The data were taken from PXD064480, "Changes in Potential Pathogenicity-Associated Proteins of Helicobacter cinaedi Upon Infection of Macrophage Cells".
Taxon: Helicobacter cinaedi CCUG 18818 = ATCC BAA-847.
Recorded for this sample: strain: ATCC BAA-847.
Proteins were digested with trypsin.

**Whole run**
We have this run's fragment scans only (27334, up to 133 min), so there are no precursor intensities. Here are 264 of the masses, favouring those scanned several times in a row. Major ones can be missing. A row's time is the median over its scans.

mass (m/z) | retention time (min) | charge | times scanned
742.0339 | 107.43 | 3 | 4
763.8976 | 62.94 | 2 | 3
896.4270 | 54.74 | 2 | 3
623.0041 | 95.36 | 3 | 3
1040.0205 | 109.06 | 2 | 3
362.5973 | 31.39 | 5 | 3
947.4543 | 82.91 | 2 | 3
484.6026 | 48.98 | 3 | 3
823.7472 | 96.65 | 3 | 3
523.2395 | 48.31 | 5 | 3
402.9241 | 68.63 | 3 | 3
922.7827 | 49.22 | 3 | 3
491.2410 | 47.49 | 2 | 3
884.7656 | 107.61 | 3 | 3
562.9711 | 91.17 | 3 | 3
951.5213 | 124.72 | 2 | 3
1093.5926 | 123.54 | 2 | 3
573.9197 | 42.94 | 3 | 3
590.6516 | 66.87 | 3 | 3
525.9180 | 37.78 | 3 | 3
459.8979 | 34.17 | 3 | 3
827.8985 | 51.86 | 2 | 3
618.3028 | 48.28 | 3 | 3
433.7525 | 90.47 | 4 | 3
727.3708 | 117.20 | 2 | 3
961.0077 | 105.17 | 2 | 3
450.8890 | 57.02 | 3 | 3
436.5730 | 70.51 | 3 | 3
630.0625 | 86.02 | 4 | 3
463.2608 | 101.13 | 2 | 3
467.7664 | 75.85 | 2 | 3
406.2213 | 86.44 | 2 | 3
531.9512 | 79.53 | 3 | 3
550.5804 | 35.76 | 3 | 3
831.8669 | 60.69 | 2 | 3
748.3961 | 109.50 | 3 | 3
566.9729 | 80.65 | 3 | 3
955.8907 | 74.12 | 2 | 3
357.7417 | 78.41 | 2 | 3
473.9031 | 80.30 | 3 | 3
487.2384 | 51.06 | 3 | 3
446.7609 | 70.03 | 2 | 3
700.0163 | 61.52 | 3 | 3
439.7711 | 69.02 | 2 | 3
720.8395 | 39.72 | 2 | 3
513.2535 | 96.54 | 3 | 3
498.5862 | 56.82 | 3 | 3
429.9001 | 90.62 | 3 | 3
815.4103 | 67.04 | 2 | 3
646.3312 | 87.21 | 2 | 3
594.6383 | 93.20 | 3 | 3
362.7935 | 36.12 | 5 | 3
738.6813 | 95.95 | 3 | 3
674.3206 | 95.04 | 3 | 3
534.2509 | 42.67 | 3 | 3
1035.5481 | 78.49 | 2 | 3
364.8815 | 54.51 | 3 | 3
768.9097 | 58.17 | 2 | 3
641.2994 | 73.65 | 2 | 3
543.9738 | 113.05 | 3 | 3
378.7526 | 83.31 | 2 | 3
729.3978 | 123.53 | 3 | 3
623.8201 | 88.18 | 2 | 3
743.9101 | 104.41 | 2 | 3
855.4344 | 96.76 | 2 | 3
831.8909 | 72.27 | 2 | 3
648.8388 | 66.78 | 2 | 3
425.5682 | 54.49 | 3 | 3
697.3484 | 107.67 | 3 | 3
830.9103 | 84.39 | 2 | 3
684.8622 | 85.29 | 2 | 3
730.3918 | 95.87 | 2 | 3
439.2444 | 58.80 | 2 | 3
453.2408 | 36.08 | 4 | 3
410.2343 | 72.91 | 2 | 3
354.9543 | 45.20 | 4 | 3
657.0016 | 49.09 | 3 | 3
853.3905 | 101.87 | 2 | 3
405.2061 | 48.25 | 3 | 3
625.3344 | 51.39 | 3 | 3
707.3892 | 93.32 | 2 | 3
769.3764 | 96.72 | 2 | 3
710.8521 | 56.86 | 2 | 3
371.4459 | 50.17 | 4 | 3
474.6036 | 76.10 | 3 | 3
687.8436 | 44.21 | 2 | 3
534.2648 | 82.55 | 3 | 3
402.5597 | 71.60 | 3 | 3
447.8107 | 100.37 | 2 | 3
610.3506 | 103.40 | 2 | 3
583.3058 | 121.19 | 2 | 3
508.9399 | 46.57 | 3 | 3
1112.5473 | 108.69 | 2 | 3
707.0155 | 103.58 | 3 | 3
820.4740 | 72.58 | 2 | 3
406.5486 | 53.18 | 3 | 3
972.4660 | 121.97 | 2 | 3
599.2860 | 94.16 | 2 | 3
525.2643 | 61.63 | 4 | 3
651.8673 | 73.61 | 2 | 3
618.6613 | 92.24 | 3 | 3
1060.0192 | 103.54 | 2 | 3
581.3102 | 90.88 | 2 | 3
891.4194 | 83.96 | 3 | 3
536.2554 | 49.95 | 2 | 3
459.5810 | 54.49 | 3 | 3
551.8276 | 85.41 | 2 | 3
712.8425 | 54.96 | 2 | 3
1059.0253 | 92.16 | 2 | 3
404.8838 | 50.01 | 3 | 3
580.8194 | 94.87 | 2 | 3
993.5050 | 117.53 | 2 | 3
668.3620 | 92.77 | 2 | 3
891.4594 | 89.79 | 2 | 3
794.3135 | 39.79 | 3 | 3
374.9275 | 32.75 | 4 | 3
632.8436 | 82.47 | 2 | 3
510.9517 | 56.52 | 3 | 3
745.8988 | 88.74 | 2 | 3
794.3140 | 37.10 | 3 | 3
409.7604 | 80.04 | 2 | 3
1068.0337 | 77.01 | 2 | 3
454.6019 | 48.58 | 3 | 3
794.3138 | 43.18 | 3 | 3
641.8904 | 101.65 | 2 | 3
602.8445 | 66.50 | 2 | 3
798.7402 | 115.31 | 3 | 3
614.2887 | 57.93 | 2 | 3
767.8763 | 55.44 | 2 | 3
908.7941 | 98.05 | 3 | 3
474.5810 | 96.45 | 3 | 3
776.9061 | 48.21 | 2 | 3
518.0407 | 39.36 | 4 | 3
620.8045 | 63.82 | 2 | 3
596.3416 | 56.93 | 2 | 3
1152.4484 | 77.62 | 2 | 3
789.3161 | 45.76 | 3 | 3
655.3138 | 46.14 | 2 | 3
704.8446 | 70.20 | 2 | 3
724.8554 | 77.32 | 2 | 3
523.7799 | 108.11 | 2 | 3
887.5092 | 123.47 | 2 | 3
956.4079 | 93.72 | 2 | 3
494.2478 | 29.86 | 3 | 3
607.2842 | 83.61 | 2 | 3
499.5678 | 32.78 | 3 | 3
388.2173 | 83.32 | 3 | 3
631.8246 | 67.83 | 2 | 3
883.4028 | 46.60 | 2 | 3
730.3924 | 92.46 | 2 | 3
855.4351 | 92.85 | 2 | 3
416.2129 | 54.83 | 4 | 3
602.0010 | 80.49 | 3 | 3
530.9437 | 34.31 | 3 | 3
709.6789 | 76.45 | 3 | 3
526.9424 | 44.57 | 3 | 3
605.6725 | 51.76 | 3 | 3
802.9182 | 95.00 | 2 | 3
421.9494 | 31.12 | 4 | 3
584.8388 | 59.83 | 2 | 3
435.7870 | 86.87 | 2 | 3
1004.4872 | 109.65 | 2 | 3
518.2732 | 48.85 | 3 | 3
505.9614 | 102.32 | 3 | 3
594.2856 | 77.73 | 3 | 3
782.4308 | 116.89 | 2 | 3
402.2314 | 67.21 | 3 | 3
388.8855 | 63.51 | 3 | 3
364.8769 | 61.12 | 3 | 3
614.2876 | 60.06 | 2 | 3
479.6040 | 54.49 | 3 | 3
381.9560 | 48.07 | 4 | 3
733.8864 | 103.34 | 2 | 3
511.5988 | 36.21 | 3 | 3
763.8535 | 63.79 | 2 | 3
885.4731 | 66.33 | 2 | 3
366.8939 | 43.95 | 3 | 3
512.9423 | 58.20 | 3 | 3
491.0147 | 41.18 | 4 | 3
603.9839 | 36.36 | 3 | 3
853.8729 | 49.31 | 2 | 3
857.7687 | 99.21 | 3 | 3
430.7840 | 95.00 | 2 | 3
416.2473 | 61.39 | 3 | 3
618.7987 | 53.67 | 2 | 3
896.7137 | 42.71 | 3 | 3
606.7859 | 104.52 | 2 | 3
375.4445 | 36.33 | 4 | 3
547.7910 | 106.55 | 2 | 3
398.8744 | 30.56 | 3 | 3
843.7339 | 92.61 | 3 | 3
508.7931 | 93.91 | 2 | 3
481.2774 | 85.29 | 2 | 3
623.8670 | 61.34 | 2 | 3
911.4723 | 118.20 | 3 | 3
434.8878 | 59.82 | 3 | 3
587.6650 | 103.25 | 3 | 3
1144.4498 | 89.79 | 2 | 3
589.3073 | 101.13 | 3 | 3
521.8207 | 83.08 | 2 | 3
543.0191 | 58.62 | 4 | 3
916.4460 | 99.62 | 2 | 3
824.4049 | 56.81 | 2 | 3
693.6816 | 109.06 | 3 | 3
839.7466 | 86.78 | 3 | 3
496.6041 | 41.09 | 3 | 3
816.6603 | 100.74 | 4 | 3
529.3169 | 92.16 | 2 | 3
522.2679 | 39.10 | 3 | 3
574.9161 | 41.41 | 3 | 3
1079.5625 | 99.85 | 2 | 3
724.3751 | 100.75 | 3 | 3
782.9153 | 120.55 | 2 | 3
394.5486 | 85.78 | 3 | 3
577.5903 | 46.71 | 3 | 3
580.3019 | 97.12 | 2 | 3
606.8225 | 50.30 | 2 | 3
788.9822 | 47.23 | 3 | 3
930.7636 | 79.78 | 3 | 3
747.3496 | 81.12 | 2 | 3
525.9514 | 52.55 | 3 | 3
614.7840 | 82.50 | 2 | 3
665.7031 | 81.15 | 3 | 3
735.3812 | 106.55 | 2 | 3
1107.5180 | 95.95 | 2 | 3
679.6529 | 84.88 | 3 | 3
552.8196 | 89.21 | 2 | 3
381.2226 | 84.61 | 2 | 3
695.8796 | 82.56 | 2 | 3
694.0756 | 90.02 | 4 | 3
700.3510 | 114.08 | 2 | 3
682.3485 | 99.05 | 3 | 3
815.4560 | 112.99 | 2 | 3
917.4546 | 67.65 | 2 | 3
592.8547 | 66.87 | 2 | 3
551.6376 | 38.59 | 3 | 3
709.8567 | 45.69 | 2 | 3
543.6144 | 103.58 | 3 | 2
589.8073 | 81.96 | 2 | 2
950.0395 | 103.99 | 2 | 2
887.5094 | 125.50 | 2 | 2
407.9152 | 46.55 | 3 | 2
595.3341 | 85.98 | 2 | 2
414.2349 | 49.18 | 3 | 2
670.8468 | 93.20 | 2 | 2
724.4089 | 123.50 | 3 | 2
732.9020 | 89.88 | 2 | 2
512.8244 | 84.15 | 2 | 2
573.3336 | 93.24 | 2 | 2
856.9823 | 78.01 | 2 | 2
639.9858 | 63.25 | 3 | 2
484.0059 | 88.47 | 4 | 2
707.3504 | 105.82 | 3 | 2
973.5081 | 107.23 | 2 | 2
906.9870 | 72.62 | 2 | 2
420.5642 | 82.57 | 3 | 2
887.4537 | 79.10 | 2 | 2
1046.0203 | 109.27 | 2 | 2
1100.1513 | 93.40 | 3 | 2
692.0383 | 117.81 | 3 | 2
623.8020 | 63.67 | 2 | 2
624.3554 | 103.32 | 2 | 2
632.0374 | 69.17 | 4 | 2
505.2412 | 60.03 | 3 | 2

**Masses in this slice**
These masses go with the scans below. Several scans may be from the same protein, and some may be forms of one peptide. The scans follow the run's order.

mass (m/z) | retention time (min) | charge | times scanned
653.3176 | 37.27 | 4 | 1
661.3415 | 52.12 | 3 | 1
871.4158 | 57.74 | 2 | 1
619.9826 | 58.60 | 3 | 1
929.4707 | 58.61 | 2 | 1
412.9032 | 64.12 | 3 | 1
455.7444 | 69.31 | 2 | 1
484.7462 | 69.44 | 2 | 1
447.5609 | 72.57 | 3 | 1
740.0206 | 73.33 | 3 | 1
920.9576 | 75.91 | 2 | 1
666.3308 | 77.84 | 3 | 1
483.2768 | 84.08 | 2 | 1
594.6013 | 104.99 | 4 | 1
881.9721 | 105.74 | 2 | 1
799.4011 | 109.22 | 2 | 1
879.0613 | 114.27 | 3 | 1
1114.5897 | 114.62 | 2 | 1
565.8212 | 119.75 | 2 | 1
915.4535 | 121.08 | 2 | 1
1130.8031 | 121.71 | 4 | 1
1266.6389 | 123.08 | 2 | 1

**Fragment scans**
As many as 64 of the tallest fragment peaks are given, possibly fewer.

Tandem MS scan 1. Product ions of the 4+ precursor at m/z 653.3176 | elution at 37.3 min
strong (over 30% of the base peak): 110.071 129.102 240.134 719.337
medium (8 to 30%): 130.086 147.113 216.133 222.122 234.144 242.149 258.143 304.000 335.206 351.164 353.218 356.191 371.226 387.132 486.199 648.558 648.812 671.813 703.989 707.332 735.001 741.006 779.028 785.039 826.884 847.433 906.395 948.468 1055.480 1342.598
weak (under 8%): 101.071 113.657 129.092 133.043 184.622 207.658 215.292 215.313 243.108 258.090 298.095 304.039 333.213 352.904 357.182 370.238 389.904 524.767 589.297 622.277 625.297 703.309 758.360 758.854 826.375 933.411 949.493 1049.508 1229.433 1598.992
Peptide call: no confident match

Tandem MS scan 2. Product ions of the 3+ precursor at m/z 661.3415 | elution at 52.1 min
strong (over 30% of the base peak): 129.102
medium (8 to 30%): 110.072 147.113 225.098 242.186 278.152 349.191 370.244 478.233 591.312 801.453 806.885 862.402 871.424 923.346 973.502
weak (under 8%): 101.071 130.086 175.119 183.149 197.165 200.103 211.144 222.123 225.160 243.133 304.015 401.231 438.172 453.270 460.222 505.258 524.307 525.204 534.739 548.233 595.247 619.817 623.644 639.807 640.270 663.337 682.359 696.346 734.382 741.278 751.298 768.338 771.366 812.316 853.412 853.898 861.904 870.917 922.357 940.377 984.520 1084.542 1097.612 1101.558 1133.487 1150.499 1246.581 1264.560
Peptide call: LKQASESHQGDPIIEAMK
Chance of being right: 99%
Interpreted peaks: 101.071 Q immonium | 110.072 H immonium | 129.102 y1-H2O | 130.086 y1-NH3 | 147.113 y1 | 183.149 int(PI-CO) | 200.103 int(QA) | 211.144 int(PI) | 225.098 int(SH) | 225.160 b2-NH3 | 242.186 b2 | 243.133 int(IE) | 278.152 y2 | 349.191 y3 | 370.244 b3 | 401.231 y7^2+ | 438.172 int(HQGD) | 453.270 int(PIIE) | 460.222 y4-H2O | 478.233 y4 | 505.258 b9^2+ | 524.307 int(PIIEA) | 591.312 y5 | 619.817 y11^2+ | 623.644 y17^3+ | 639.807 b12^2+ | 663.337 y12^2+ | 696.346 b13^2+ | 771.366 y14^2+ | 801.453 y7 | 806.885 y15^2+ | 861.904 y16-H2O^2+ | 862.402 y16-NH3^2+ | 870.917 y16^2+ | 871.424 y16^2+ isotope | 973.502 y9 | 1084.542 y10-NH3 | 1101.558 y10

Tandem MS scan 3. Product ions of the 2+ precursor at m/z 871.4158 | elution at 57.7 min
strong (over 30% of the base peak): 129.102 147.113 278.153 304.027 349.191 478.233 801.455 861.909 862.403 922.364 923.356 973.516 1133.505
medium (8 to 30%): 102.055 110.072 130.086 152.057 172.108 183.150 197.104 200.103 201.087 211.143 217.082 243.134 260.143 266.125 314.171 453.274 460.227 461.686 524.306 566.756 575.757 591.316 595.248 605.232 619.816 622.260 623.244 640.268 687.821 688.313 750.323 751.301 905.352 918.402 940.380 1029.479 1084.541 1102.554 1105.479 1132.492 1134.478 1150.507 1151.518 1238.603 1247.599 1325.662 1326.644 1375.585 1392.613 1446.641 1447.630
Peptide call: QASESHQGDPIIEAMK isolated at M+1
Chance of being right: 99%
Interpreted peaks: 102.055 E immonium | 110.072 H immonium | 129.102 y1-H2O | 130.086 y1-NH3 | 147.113 y1 | 172.108 a2 | 183.150 int(PI-CO) | 200.103 b2 | 201.087 int(EA) | 211.143 int(PI) | 217.082 int(SE) | 243.134 int(IE) | 260.143 y2-H2O | 266.125 int(HQ) | 278.153 y2 | 314.171 int(IEA) | 349.191 y3 | 453.274 int(PIIE) | 460.227 y4-H2O | 461.686 b9-H2O^2+ | 478.233 y4 | 524.306 int(PIIEA) | 566.756 b11-H2O^2+ | 575.757 b11^2+ | 591.316 y5 | 619.816 y11^2+ | 622.260 b6-H2O | 623.244 b6-NH3 | 640.268 b6 | 687.821 b13-H2O^2+ | 688.313 b13-NH3^2+ | 750.323 b7-H2O | 751.301 b7-NH3 | 801.455 y7 | 861.909 parent-H2O^2+ | 862.403 parent-NH3^2+ | 922.364 b9-H2O | 923.356 b9-NH3 | 940.380 b9 | 973.516 y9 | 1084.541 y10-NH3 | 1132.492 b11-H2O | 1133.505 b11-NH3 | 1150.507 b11 | 1151.518 b11 isotope | 1238.603 y11 | 1325.662 y12 | 1446.641 b14-NH3

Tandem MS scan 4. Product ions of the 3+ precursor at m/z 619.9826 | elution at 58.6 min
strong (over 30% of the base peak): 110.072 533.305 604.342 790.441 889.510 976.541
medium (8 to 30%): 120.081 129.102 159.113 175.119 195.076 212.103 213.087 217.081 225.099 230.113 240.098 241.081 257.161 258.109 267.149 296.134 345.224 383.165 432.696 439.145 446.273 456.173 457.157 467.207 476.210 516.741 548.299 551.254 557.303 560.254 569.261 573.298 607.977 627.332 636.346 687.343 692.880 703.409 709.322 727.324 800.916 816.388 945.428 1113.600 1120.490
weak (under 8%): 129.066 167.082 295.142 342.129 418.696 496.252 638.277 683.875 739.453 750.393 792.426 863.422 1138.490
Peptide call: QETDISAHSVSVASTAVR
Chance of being right: 99%
Interpreted peaks: 110.072 H immonium | 175.119 y1 | 217.081 int(TD) | 225.099 int(HS) | 230.113 a2 | 240.098 b2-H2O | 241.081 b2-NH3 | 257.161 y2-NH3 | 258.109 b2 | 296.134 int(SAH) | 342.129 b3-NH3 | 345.224 y3 | 383.165 int(SAHS) | 432.696 b8-H2O^2+ | 446.273 y4 | 456.173 b4-H2O | 457.157 b4-NH3 | 476.210 b9-H2O^2+ | 533.305 y5 | 548.299 y11-H2O^2+ | 557.303 y11^2+ | 569.261 b5-H2O | 604.342 y6 | 627.332 y13-H2O^2+ | 683.875 y14-H2O^2+ | 692.880 y14^2+ | 703.409 y7 | 727.324 b7-H2O | 750.393 y15^2+ | 790.441 y8 | 800.916 y16^2+ | 889.510 y9 | 976.541 y10 | 1113.600 y11 | 1138.490 b11-NH3
Likely also present: FFEENPTEAR/2 at m/z 620.29, with 295.142 b2 | 573.298 y5 | 687.343 y6 | 816.388 y7 | 945.428 y8

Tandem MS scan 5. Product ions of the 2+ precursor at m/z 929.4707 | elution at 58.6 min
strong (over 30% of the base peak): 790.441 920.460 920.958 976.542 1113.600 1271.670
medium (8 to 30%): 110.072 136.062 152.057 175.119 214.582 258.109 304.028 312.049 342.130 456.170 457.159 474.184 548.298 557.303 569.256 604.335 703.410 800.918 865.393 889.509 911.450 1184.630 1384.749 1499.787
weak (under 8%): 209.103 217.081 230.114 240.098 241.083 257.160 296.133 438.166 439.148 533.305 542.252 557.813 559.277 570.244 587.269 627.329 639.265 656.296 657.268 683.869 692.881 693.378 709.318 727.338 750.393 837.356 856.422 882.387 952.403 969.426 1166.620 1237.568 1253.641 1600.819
Same neutral mass as scan 4, at another charge and at about the same time. The peaks in common include scan 4's y8, y9, y10, y11, y11^2+, y14^2+, y15^2+ and y16^2+.
Peptide call: QETDISAHSVSVASTAVR
Chance of being right: 99%
Interpreted peaks: 110.072 H immonium | 175.119 y1 | 209.103 int(AH) | 217.081 int(TD) | 230.114 a2 | 240.098 b2-H2O | 241.083 b2-NH3 | 257.160 y2-NH3 | 258.109 b2 | 296.133 int(SAH) | 342.130 b3-NH3 | 456.170 b4-H2O | 457.159 b4-NH3 | 474.184 b4 | 533.305 y5 | 548.298 y11-H2O^2+ | 557.303 y11^2+ | 569.256 b5-H2O | 570.244 b5-NH3 | 587.269 b5 | 604.335 y6 | 627.329 y13-H2O^2+ | 657.268 b6-NH3 | 683.869 y14-H2O^2+ | 692.881 y14^2+ | 693.378 y14^2+ isotope | 703.410 y7 | 750.393 y15^2+ | 790.441 y8 | 800.918 y16^2+ | 882.387 b8 | 889.509 y9 | 920.460 parent-H2O^2+ | 920.958 parent-NH3^2+ | 952.403 b9-NH3 | 969.426 b9 | 976.542 y10 | 1113.600 y11 | 1166.620 y12-H2O | 1184.630 y12 | 1237.568 b12-NH3 | 1271.670 y13 | 1384.749 y14 | 1499.787 y15 | 1600.819 y16

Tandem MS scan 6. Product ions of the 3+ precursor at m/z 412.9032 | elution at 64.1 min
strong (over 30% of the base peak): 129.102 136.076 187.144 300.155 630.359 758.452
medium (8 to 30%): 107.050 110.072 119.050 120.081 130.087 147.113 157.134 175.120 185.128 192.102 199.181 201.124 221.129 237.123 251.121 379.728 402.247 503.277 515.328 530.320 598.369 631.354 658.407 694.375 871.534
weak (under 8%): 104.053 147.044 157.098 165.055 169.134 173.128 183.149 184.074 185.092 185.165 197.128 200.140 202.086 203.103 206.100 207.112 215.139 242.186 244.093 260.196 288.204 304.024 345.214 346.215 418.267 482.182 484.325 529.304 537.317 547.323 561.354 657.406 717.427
Peptide call: YTTLKDLNLR
Chance of being right: 99%
Interpreted peaks: 136.076 Y immonium | 175.120 y1 | 237.123 a2 | 288.204 y2 | 379.728 y6^2+ | 402.247 y3 | 515.328 y4 | 537.317 y9^2+ | 630.359 y5 | 758.452 y6 | 871.534 y7

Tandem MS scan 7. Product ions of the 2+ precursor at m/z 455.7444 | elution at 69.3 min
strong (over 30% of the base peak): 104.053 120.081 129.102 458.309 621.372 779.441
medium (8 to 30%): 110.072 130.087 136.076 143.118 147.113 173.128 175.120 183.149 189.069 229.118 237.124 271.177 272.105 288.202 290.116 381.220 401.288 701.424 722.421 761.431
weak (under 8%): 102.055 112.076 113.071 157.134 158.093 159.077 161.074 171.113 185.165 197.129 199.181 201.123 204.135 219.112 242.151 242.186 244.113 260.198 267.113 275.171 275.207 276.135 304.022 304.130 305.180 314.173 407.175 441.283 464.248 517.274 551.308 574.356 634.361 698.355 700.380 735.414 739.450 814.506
Peptide call: MGTYGLLR
Chance of being right: 99%
Interpreted peaks: 104.053 M immonium | 136.076 Y immonium | 143.118 int(GL-CO) | 158.093 y1-NH3 | 159.077 int(GT) | 161.074 a2 | 171.113 int(GL) | 175.120 y1 | 189.069 b2 | 271.177 y2-NH3 | 272.105 b3-H2O | 288.202 y2 | 290.116 b3 | 381.220 y7-H2O^2+ | 401.288 y3 | 441.283 y4-NH3 | 458.309 y4 | 621.372 y5 | 722.421 y6 | 761.431 y7-H2O | 779.441 y7

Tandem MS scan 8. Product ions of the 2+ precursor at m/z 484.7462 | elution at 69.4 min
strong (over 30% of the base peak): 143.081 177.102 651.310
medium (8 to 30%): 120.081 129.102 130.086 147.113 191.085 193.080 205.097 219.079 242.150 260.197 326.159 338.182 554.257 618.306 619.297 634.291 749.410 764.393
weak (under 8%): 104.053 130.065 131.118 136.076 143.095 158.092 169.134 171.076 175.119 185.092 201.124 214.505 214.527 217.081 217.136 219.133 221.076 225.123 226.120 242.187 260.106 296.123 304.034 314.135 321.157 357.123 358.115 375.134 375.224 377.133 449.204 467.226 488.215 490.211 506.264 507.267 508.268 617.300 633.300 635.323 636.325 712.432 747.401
Peptide call: GFLPSEYR
Chance of being right: 99%
Interpreted peaks: 120.081 F immonium | 136.076 Y immonium | 158.092 y1-NH3 | 175.119 y1 | 177.102 a2 | 185.092 int(PS) | 205.097 b2 | 217.081 int(SE) | 296.123 int(PSE-H2O) | 314.135 int(PSE) | 321.157 y2-NH3 | 326.159 y5^2+ | 338.182 y2 | 467.226 y3 | 554.257 y4 | 633.300 y5-H2O | 651.310 y5 | 764.393 y6

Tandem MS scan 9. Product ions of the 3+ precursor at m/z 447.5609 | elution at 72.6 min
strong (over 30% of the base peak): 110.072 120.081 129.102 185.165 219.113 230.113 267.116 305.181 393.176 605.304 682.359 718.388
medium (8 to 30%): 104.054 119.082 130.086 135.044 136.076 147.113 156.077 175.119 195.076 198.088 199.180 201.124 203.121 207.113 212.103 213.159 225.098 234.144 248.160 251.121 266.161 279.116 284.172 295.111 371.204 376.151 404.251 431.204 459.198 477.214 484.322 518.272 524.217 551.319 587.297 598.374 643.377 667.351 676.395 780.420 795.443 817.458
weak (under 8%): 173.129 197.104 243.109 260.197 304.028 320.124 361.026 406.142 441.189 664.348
Peptide call: TQYMVISFSHK
Chance of being right: 99%
Interpreted peaks: 104.054 M immonium | 110.072 H immonium | 120.081 F immonium | 129.102 y1-H2O | 130.086 y1-NH3 | 136.076 Y immonium | 147.113 y1 | 212.103 b2-H2O | 230.113 b2 | 266.161 y2-H2O | 284.172 y2 | 371.204 y3 | 376.151 b3-NH3 | 393.176 b3 | 459.198 int(SFSH) | 518.272 y4 | 524.217 b4 | 587.297 y5-H2O | 605.304 y5 | 718.388 y6 | 817.458 y7
Likely also present: VIMFVGTK/2 at m/z 447.76, with 213.159 b2 | 248.160 y2 | 305.181 y3 | 404.251 y4 | 551.319 y5 | 682.359 y6 | 795.443 y7

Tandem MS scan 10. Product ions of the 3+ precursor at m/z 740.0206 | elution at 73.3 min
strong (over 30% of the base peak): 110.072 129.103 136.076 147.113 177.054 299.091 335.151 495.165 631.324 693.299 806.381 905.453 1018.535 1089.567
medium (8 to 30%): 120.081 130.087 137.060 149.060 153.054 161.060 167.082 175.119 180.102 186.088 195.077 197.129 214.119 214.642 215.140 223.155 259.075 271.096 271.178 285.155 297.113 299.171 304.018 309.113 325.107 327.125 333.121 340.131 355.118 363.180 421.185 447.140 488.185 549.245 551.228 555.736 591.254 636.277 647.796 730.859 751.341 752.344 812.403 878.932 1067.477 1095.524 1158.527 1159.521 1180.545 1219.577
Peptide call: QM(ox)GQNLDSTHALVIGSGEMGR isolated at M+1
Chance of being right: 99%
Interpreted peaks: 110.072 H immonium | 175.119 y1 | 259.075 b2-NH3 | 333.121 b3 | 363.180 y3 | 549.245 y5 | 555.736 b10-H2O^2+ | 591.254 b11-H2O^2+ | 636.277 y6 | 647.796 b12-H2O^2+ | 693.299 y7 | 806.381 y8 | 878.932 y17^2+ | 905.453 y9 | 1018.535 y10 | 1089.567 y11

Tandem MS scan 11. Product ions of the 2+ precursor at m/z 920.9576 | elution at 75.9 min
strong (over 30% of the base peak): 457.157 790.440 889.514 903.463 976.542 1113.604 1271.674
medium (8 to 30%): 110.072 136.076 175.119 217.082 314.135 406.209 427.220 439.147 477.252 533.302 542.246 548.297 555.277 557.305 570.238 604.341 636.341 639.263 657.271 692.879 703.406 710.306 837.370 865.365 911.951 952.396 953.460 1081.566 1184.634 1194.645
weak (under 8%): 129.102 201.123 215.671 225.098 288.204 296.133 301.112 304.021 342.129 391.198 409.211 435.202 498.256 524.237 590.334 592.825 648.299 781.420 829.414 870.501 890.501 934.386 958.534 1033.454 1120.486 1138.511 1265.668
Compared with scan 4, this peptide measures about 17.03 Da lighter. The peaks in common include that scan's y6, y7, y8, y9, y10, y11, y11^2+ and y14^2+.
Peptide call: (pyro)-QETDISAHSVSVASTAVR
Chance of being right: 99%
Interpreted peaks: 110.072 H immonium | 175.119 y1 | 201.123 int(IS) | 217.082 int(TD) | 225.098 int(HS) | 296.133 int(SAH) | 314.135 a3 | 342.129 b3 | 439.147 b4-H2O | 457.157 b4 | 533.302 y5 | 542.246 a5 | 548.297 y11-H2O^2+ | 557.305 y11^2+ | 570.238 b5 | 592.825 y12^2+ | 604.341 y6 | 636.341 y13^2+ | 639.263 b6-H2O | 657.271 b6 | 692.879 y14^2+ | 703.406 y7 | 710.306 b7-H2O | 790.440 y8 | 837.370 a8 | 865.365 b8 | 889.514 y9 | 911.951 parent-H2O^2+ | 934.386 b9-H2O | 952.396 b9 | 958.534 y10-H2O | 976.542 y10 | 1033.454 b10-H2O | 1113.604 y11 | 1120.486 b11-H2O | 1138.511 b11 | 1184.634 y12 | 1271.674 y13

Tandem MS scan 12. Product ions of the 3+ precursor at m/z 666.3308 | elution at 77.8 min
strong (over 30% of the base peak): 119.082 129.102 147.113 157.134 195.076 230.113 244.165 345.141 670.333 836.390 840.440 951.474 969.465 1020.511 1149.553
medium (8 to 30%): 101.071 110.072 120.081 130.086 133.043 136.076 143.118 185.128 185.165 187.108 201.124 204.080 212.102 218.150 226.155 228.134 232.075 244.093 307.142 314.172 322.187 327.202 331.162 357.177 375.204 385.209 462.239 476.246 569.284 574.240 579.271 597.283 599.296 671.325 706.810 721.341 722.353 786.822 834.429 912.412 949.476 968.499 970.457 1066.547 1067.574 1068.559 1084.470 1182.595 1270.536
Peptide call: TQTQDLQDVQGLAHSMPK
Chance of being right: 99%
Interpreted peaks: 101.071 Q immonium | 110.072 H immonium | 129.102 y1-H2O | 130.086 y1-NH3 | 147.113 y1 | 212.102 b2-H2O | 226.155 y2-H2O | 230.113 b2 | 244.165 y2 | 322.187 int(LAH) | 331.162 b3 | 345.141 int(TQD) | 357.177 int(QDL) | 375.204 y3 | 462.239 y4 | 574.240 b5 | 599.296 y5 | 670.333 y6 | 840.440 y8 | 912.412 b8-H2O | 951.474 y9-NH3 | 968.499 y9 | 1067.574 y10 | 1182.595 y11

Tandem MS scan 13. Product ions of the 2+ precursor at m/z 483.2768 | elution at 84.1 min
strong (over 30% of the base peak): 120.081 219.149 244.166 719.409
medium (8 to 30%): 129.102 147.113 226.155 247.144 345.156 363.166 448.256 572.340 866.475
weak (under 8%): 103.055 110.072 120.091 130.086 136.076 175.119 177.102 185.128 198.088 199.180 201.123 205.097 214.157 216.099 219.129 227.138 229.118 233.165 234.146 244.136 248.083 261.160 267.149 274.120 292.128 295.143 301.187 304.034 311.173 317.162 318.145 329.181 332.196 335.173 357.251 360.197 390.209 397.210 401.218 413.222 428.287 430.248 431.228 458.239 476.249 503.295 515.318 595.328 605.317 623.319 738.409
Peptide call: VFFGSALPK
Chance of being right: 99%
Interpreted peaks: 120.081 F immonium | 129.102 y1-H2O | 130.086 y1-NH3 | 147.113 y1 | 177.102 int(FG-CO) | 185.128 int(AL) | 198.088 int(GSA-H2O) | 205.097 int(FG) | 216.099 int(GSA) | 219.149 a2 | 226.155 y2-H2O | 227.138 y2-NH3 | 244.166 y2 | 247.144 b2 | 267.149 int(FF-CO) | 274.120 int(FGS-H2O) | 292.128 int(FGS) | 295.143 int(FF) | 329.181 int(GSAL) | 357.251 y3 | 363.166 int(FGSA) | 428.287 y4 | 515.318 y5 | 572.340 y6 | 719.409 y7 | 866.475 y8

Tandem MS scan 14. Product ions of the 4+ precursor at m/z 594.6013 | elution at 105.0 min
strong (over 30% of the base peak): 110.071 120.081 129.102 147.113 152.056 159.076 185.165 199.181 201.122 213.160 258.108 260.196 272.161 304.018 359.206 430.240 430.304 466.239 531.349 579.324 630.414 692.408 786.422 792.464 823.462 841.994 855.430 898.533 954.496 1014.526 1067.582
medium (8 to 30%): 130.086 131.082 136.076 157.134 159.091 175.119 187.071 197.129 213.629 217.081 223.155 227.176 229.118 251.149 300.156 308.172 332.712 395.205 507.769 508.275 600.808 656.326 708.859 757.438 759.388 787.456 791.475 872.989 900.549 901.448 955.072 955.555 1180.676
Peptide call: unidentified

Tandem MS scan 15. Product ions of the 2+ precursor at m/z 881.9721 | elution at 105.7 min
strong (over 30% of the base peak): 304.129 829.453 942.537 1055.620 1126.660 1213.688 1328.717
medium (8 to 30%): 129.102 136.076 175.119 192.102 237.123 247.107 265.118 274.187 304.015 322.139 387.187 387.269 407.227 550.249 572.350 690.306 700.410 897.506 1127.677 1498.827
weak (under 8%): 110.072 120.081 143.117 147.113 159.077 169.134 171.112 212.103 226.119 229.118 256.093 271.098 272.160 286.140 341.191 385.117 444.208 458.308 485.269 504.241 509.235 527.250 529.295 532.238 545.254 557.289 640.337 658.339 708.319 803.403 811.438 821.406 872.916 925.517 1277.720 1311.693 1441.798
Peptide call: YTGLDSALIEQNAIVR
Chance of being right: 99%
Interpreted peaks: 136.076 Y immonium | 143.117 int(GL-CO) | 159.077 int(TG) | 171.112 int(GL) | 175.119 y1 | 229.118 int(LD) | 237.123 a2 | 247.107 b2-H2O | 265.118 b2 | 272.160 int(TGL) | 274.187 y2 | 286.140 int(GLD) | 304.129 b3-H2O | 322.139 b3 | 387.187 int(TGLD) | 387.269 y3 | 458.308 y4 | 532.238 b5-H2O | 550.249 b5 | 572.350 y5 | 690.306 b7-H2O | 700.410 y6 | 708.319 b7 | 811.438 y7-H2O | 821.406 b8 | 829.453 y7 | 925.517 y8-NH3 | 942.537 y8 | 1055.620 y9 | 1126.660 y10 | 1213.688 y11 | 1311.693 y12-NH3 | 1328.717 y12 | 1441.798 y13 | 1498.827 y14

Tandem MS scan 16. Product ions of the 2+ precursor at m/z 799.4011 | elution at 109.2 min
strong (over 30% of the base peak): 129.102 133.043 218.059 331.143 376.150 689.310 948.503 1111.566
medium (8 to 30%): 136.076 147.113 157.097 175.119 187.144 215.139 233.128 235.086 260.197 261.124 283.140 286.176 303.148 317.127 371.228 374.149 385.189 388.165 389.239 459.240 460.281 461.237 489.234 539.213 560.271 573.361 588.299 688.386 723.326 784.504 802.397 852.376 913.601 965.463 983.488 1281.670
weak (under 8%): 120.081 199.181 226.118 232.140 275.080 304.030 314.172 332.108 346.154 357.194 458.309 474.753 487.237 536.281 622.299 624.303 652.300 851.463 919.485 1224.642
Peptide call: GVC(cam)GIYPYDIAELK
Chance of being right: 99%
Interpreted peaks: 129.102 a2 | 133.043 C(cam) immonium | 136.076 Y immonium | 147.113 y1 | 157.097 b2 | 260.197 y2 | 314.172 int(IAE) | 317.127 b3 | 331.143 int(C(cam)GI) | 346.154 a4 | 371.228 y3-H2O | 374.149 b4 | 376.150 int(PYD) | 389.239 y3 | 459.240 a5 | 460.281 y4 | 474.753 y8^2+ | 487.237 b5 | 489.234 int(PYDI) | 539.213 int(YPYD) | 560.271 int(PYDIA) | 573.361 y5 | 688.386 y6 | 689.310 int(PYDIAE) | 948.503 y8 | 1111.566 y9 | 1224.642 y10 | 1281.670 y11

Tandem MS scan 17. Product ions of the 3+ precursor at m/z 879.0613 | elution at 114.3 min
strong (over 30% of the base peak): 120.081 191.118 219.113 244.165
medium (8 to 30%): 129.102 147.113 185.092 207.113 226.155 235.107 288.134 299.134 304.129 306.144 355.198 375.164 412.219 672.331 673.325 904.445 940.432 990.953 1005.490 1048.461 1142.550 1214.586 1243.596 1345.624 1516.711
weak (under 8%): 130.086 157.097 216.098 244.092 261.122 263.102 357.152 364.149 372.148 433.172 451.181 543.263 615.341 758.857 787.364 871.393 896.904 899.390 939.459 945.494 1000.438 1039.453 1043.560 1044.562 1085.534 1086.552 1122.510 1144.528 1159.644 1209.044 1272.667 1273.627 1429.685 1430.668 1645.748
Peptide call: AFSSFDTSFESWTHTGTMLEEPK
Chance of being right: 99%
Interpreted peaks: 120.081 F immonium | 129.102 y1-H2O | 130.086 y1-NH3 | 147.113 y1 | 191.118 a2 | 207.113 int(FS-CO) | 219.113 b2 | 226.155 y2-H2O | 235.107 int(FS) | 244.165 y2 | 263.102 int(FD) | 288.134 b3-H2O | 306.144 b3 | 355.198 y3-H2O | 364.149 int(FDT) | 375.164 b4-H2O | 451.181 int(SFDT) | 758.857 y13^2+ | 896.904 y15^2+ | 904.445 y8 | 940.432 y16^2+ | 990.953 y17^2+ | 1005.490 y9 | 1039.453 y18-H2O^2+ | 1048.461 y18^2+ | 1142.550 y10 | 1243.596 y11 | 1429.685 y12 | 1516.711 y13 | 1645.748 y14

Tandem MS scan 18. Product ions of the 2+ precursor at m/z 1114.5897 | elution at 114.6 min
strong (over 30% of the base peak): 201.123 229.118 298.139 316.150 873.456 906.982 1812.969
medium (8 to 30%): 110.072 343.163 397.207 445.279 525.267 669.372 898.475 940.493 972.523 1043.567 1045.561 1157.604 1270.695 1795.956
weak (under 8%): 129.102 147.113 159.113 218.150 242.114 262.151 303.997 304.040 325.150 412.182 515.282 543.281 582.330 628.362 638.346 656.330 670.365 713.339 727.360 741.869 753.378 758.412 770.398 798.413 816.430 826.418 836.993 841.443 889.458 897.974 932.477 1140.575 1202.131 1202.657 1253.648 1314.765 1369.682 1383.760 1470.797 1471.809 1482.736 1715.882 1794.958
Peptide call: unknown

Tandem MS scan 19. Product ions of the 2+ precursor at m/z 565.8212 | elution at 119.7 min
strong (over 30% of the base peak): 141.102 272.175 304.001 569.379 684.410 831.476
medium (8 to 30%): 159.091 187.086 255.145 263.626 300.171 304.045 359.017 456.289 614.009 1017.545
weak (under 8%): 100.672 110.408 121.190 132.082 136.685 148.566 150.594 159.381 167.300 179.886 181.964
Peptide call: LWFDLALPR
Chance of being right: 99%
Interpreted peaks: 159.091 W immonium | 255.145 y2-NH3 | 272.175 y2 | 300.171 b2 | 456.289 y4 | 569.379 y5 | 684.410 y6 | 831.476 y7 | 1017.545 y8

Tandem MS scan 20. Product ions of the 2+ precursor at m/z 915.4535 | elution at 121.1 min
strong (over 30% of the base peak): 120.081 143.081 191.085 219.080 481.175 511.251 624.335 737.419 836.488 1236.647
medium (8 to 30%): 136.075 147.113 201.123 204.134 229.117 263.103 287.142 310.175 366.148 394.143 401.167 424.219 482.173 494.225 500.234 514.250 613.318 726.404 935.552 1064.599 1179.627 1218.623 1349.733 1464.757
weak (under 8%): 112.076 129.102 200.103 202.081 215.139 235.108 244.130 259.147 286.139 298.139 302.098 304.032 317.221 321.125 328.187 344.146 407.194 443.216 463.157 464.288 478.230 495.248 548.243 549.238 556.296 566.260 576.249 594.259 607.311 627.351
Peptide call: SMFDIGDEVVILSNYK
Chance of being right: 99%
Interpreted peaks: 120.081 F immonium | 129.102 y1-H2O | 136.075 Y immonium | 147.113 y1 | 191.085 a2 | 201.123 int(LS) | 202.081 int(SN) | 219.080 b2 | 229.117 int(DI) | 235.108 int(FD-CO) | 263.103 int(FD) | 286.139 int(DIG) | 302.098 int(GDE) | 310.175 y2 | 328.187 int(EVV) | 344.146 int(DEV) | 366.148 b3 | 394.143 int(MFD) | 401.167 int(DIGD) | 407.194 y3-NH3 | 424.219 y3 | 443.216 int(DEVV) | 478.230 int(LSNY) | 481.175 b4 | 494.225 y4-NH3 | 511.251 y4 | 576.249 b5-H2O | 594.259 b5 | 607.311 y5-NH3 | 624.335 y5 | 737.419 y6 | 836.488 y7 | 935.552 y8 | 1064.599 y9 | 1179.627 y10 | 1236.647 y11 | 1349.733 y12 | 1464.757 y13

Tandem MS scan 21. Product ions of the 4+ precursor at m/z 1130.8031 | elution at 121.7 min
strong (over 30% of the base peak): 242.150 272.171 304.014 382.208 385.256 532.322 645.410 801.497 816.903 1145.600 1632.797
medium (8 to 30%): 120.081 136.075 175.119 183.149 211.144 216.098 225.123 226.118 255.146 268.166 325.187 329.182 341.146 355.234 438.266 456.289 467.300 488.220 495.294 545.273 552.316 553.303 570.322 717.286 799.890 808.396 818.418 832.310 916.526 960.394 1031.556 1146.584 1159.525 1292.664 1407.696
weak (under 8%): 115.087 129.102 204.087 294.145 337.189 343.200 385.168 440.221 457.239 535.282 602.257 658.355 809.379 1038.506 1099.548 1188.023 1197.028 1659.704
Peptide call: IQLTNPATDNTMDNAEEKLEYPLGNIPQDFNDDGVLFIPR isolated at M+2
Chance of being right: 85%
Interpreted peaks: 120.081 F immonium | 136.075 Y immonium | 175.119 y1 | 183.149 int(PL-CO) | 211.144 int(PL) | 216.098 int(TN) | 225.123 b2-NH3 | 226.118 int(PQ) | 242.150 b2 | 255.146 y2-NH3 | 268.166 int(PLG) | 272.171 y2 | 325.187 int(NIP) | 329.182 int(LTN) | 341.146 int(PQD) | 343.200 int(QLT) | 355.234 b3 | 382.208 int(PLGN) | 385.256 y3 | 438.266 b4-H2O | 457.239 int(QLTN) | 495.294 int(PLGNI) | 532.322 y4 | 552.316 b5-H2O | 553.303 b5-NH3 | 570.322 b5 | 602.257 int(PQDFN) | 645.410 y5 | 717.286 int(PQDFND) | 801.497 y7 | 808.396 y14-NH3^2+ | 816.903 y14^2+ | 916.526 y8 | 1031.556 y9 | 1145.600 y10 | 1292.664 y11 | 1407.696 y12 | 1632.797 y14

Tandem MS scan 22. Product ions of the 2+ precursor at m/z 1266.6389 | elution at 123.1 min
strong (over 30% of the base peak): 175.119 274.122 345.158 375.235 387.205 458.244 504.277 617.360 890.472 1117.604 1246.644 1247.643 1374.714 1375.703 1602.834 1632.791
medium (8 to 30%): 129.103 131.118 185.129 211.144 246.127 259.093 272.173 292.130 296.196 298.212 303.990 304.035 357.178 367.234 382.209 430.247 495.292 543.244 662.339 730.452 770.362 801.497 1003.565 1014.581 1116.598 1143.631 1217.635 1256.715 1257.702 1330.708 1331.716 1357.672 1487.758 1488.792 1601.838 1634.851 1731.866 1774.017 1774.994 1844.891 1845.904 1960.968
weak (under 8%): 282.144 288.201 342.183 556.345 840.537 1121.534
Peptide call: LEYPLGNIPQDFNDDGVLFIPR
Chance of being right: 60%
Interpreted peaks: 175.119 y1 | 272.173 y2 | 770.362 b7-NH3 | 801.497 y7 | 1632.791 y14

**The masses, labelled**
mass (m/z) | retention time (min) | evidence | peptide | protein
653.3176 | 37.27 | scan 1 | unlabelled | -
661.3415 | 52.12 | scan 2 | LKQASESHQGDPIIEAMK | hemA
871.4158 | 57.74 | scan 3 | QASESHQGDPIIEAMK isolated at M+1 | hemA
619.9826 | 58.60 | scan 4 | QETDISAHSVSVASTAVR | hemA
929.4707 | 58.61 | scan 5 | QETDISAHSVSVASTAVR | hemA
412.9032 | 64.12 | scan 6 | YTTLKDLNLR | nuoM
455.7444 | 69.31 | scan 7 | MGTYGLLR | nuoM
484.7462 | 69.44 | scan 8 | GFLPSEYR | hemA
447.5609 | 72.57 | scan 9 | TQYMVISFSHK | hemA
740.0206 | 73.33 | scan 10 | QM(ox)GQNLDSTHALVIGSGEMGR isolated at M+1 | hemA
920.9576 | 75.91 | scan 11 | (pyro)-QETDISAHSVSVASTAVR | hemA
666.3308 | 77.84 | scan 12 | TQTQDLQDVQGLAHSMPK | nuoM
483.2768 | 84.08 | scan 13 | VFFGSALPK | nuoM
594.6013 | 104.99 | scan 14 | unlabelled | -
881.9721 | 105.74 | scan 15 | YTGLDSALIEQNAIVR | hemA
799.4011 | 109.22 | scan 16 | GVC(cam)GIYPYDIAELK | clpS
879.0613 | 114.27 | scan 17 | AFSSFDTSFESWTHTGTMLEEPK | clpS
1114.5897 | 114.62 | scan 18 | unlabelled | -
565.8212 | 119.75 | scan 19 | LWFDLALPR | hemA
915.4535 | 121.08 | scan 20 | SMFDIGDEVVILSNYK | hemA
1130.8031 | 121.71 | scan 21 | IQLTNPATDNTMDNAEEKLEYPLGNIPQDFNDDGVLFIPR isolated at M+2 | nuoM
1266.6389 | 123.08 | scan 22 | LEYPLGNIPQDFNDDGVLFIPR (uncertain) | nuoM, if the peptide is right

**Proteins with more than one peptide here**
- Scans 2, 3, 4, 5, 8, 9, 10, 11, 15, 19 and 20: 9 peptides of Glutamyl-tRNA reductase (hemA, A0AAI8MMI0). These scans cover residues 9-19, 84-99, 162-179, 187-207, 284-292, 374-381 and 403-436 of its 448 residues.
- Scans 6, 7, 12, 13 and 21: 5 peptides of NADH dehydrogenase subunit M (nuoM, A0AAI8QGM4). These scans cover residues 250-257, 350-367, 427-445 and 486-525 of its 528 residues. Scan 22 may belong here too.
- Scans 16 and 17: 2 peptides of ATP-dependent Clp protease adapter protein ClpS (clpS, A0AAI8MP05). These scans cover residues 2-24 and 69-82 of its 105 residues.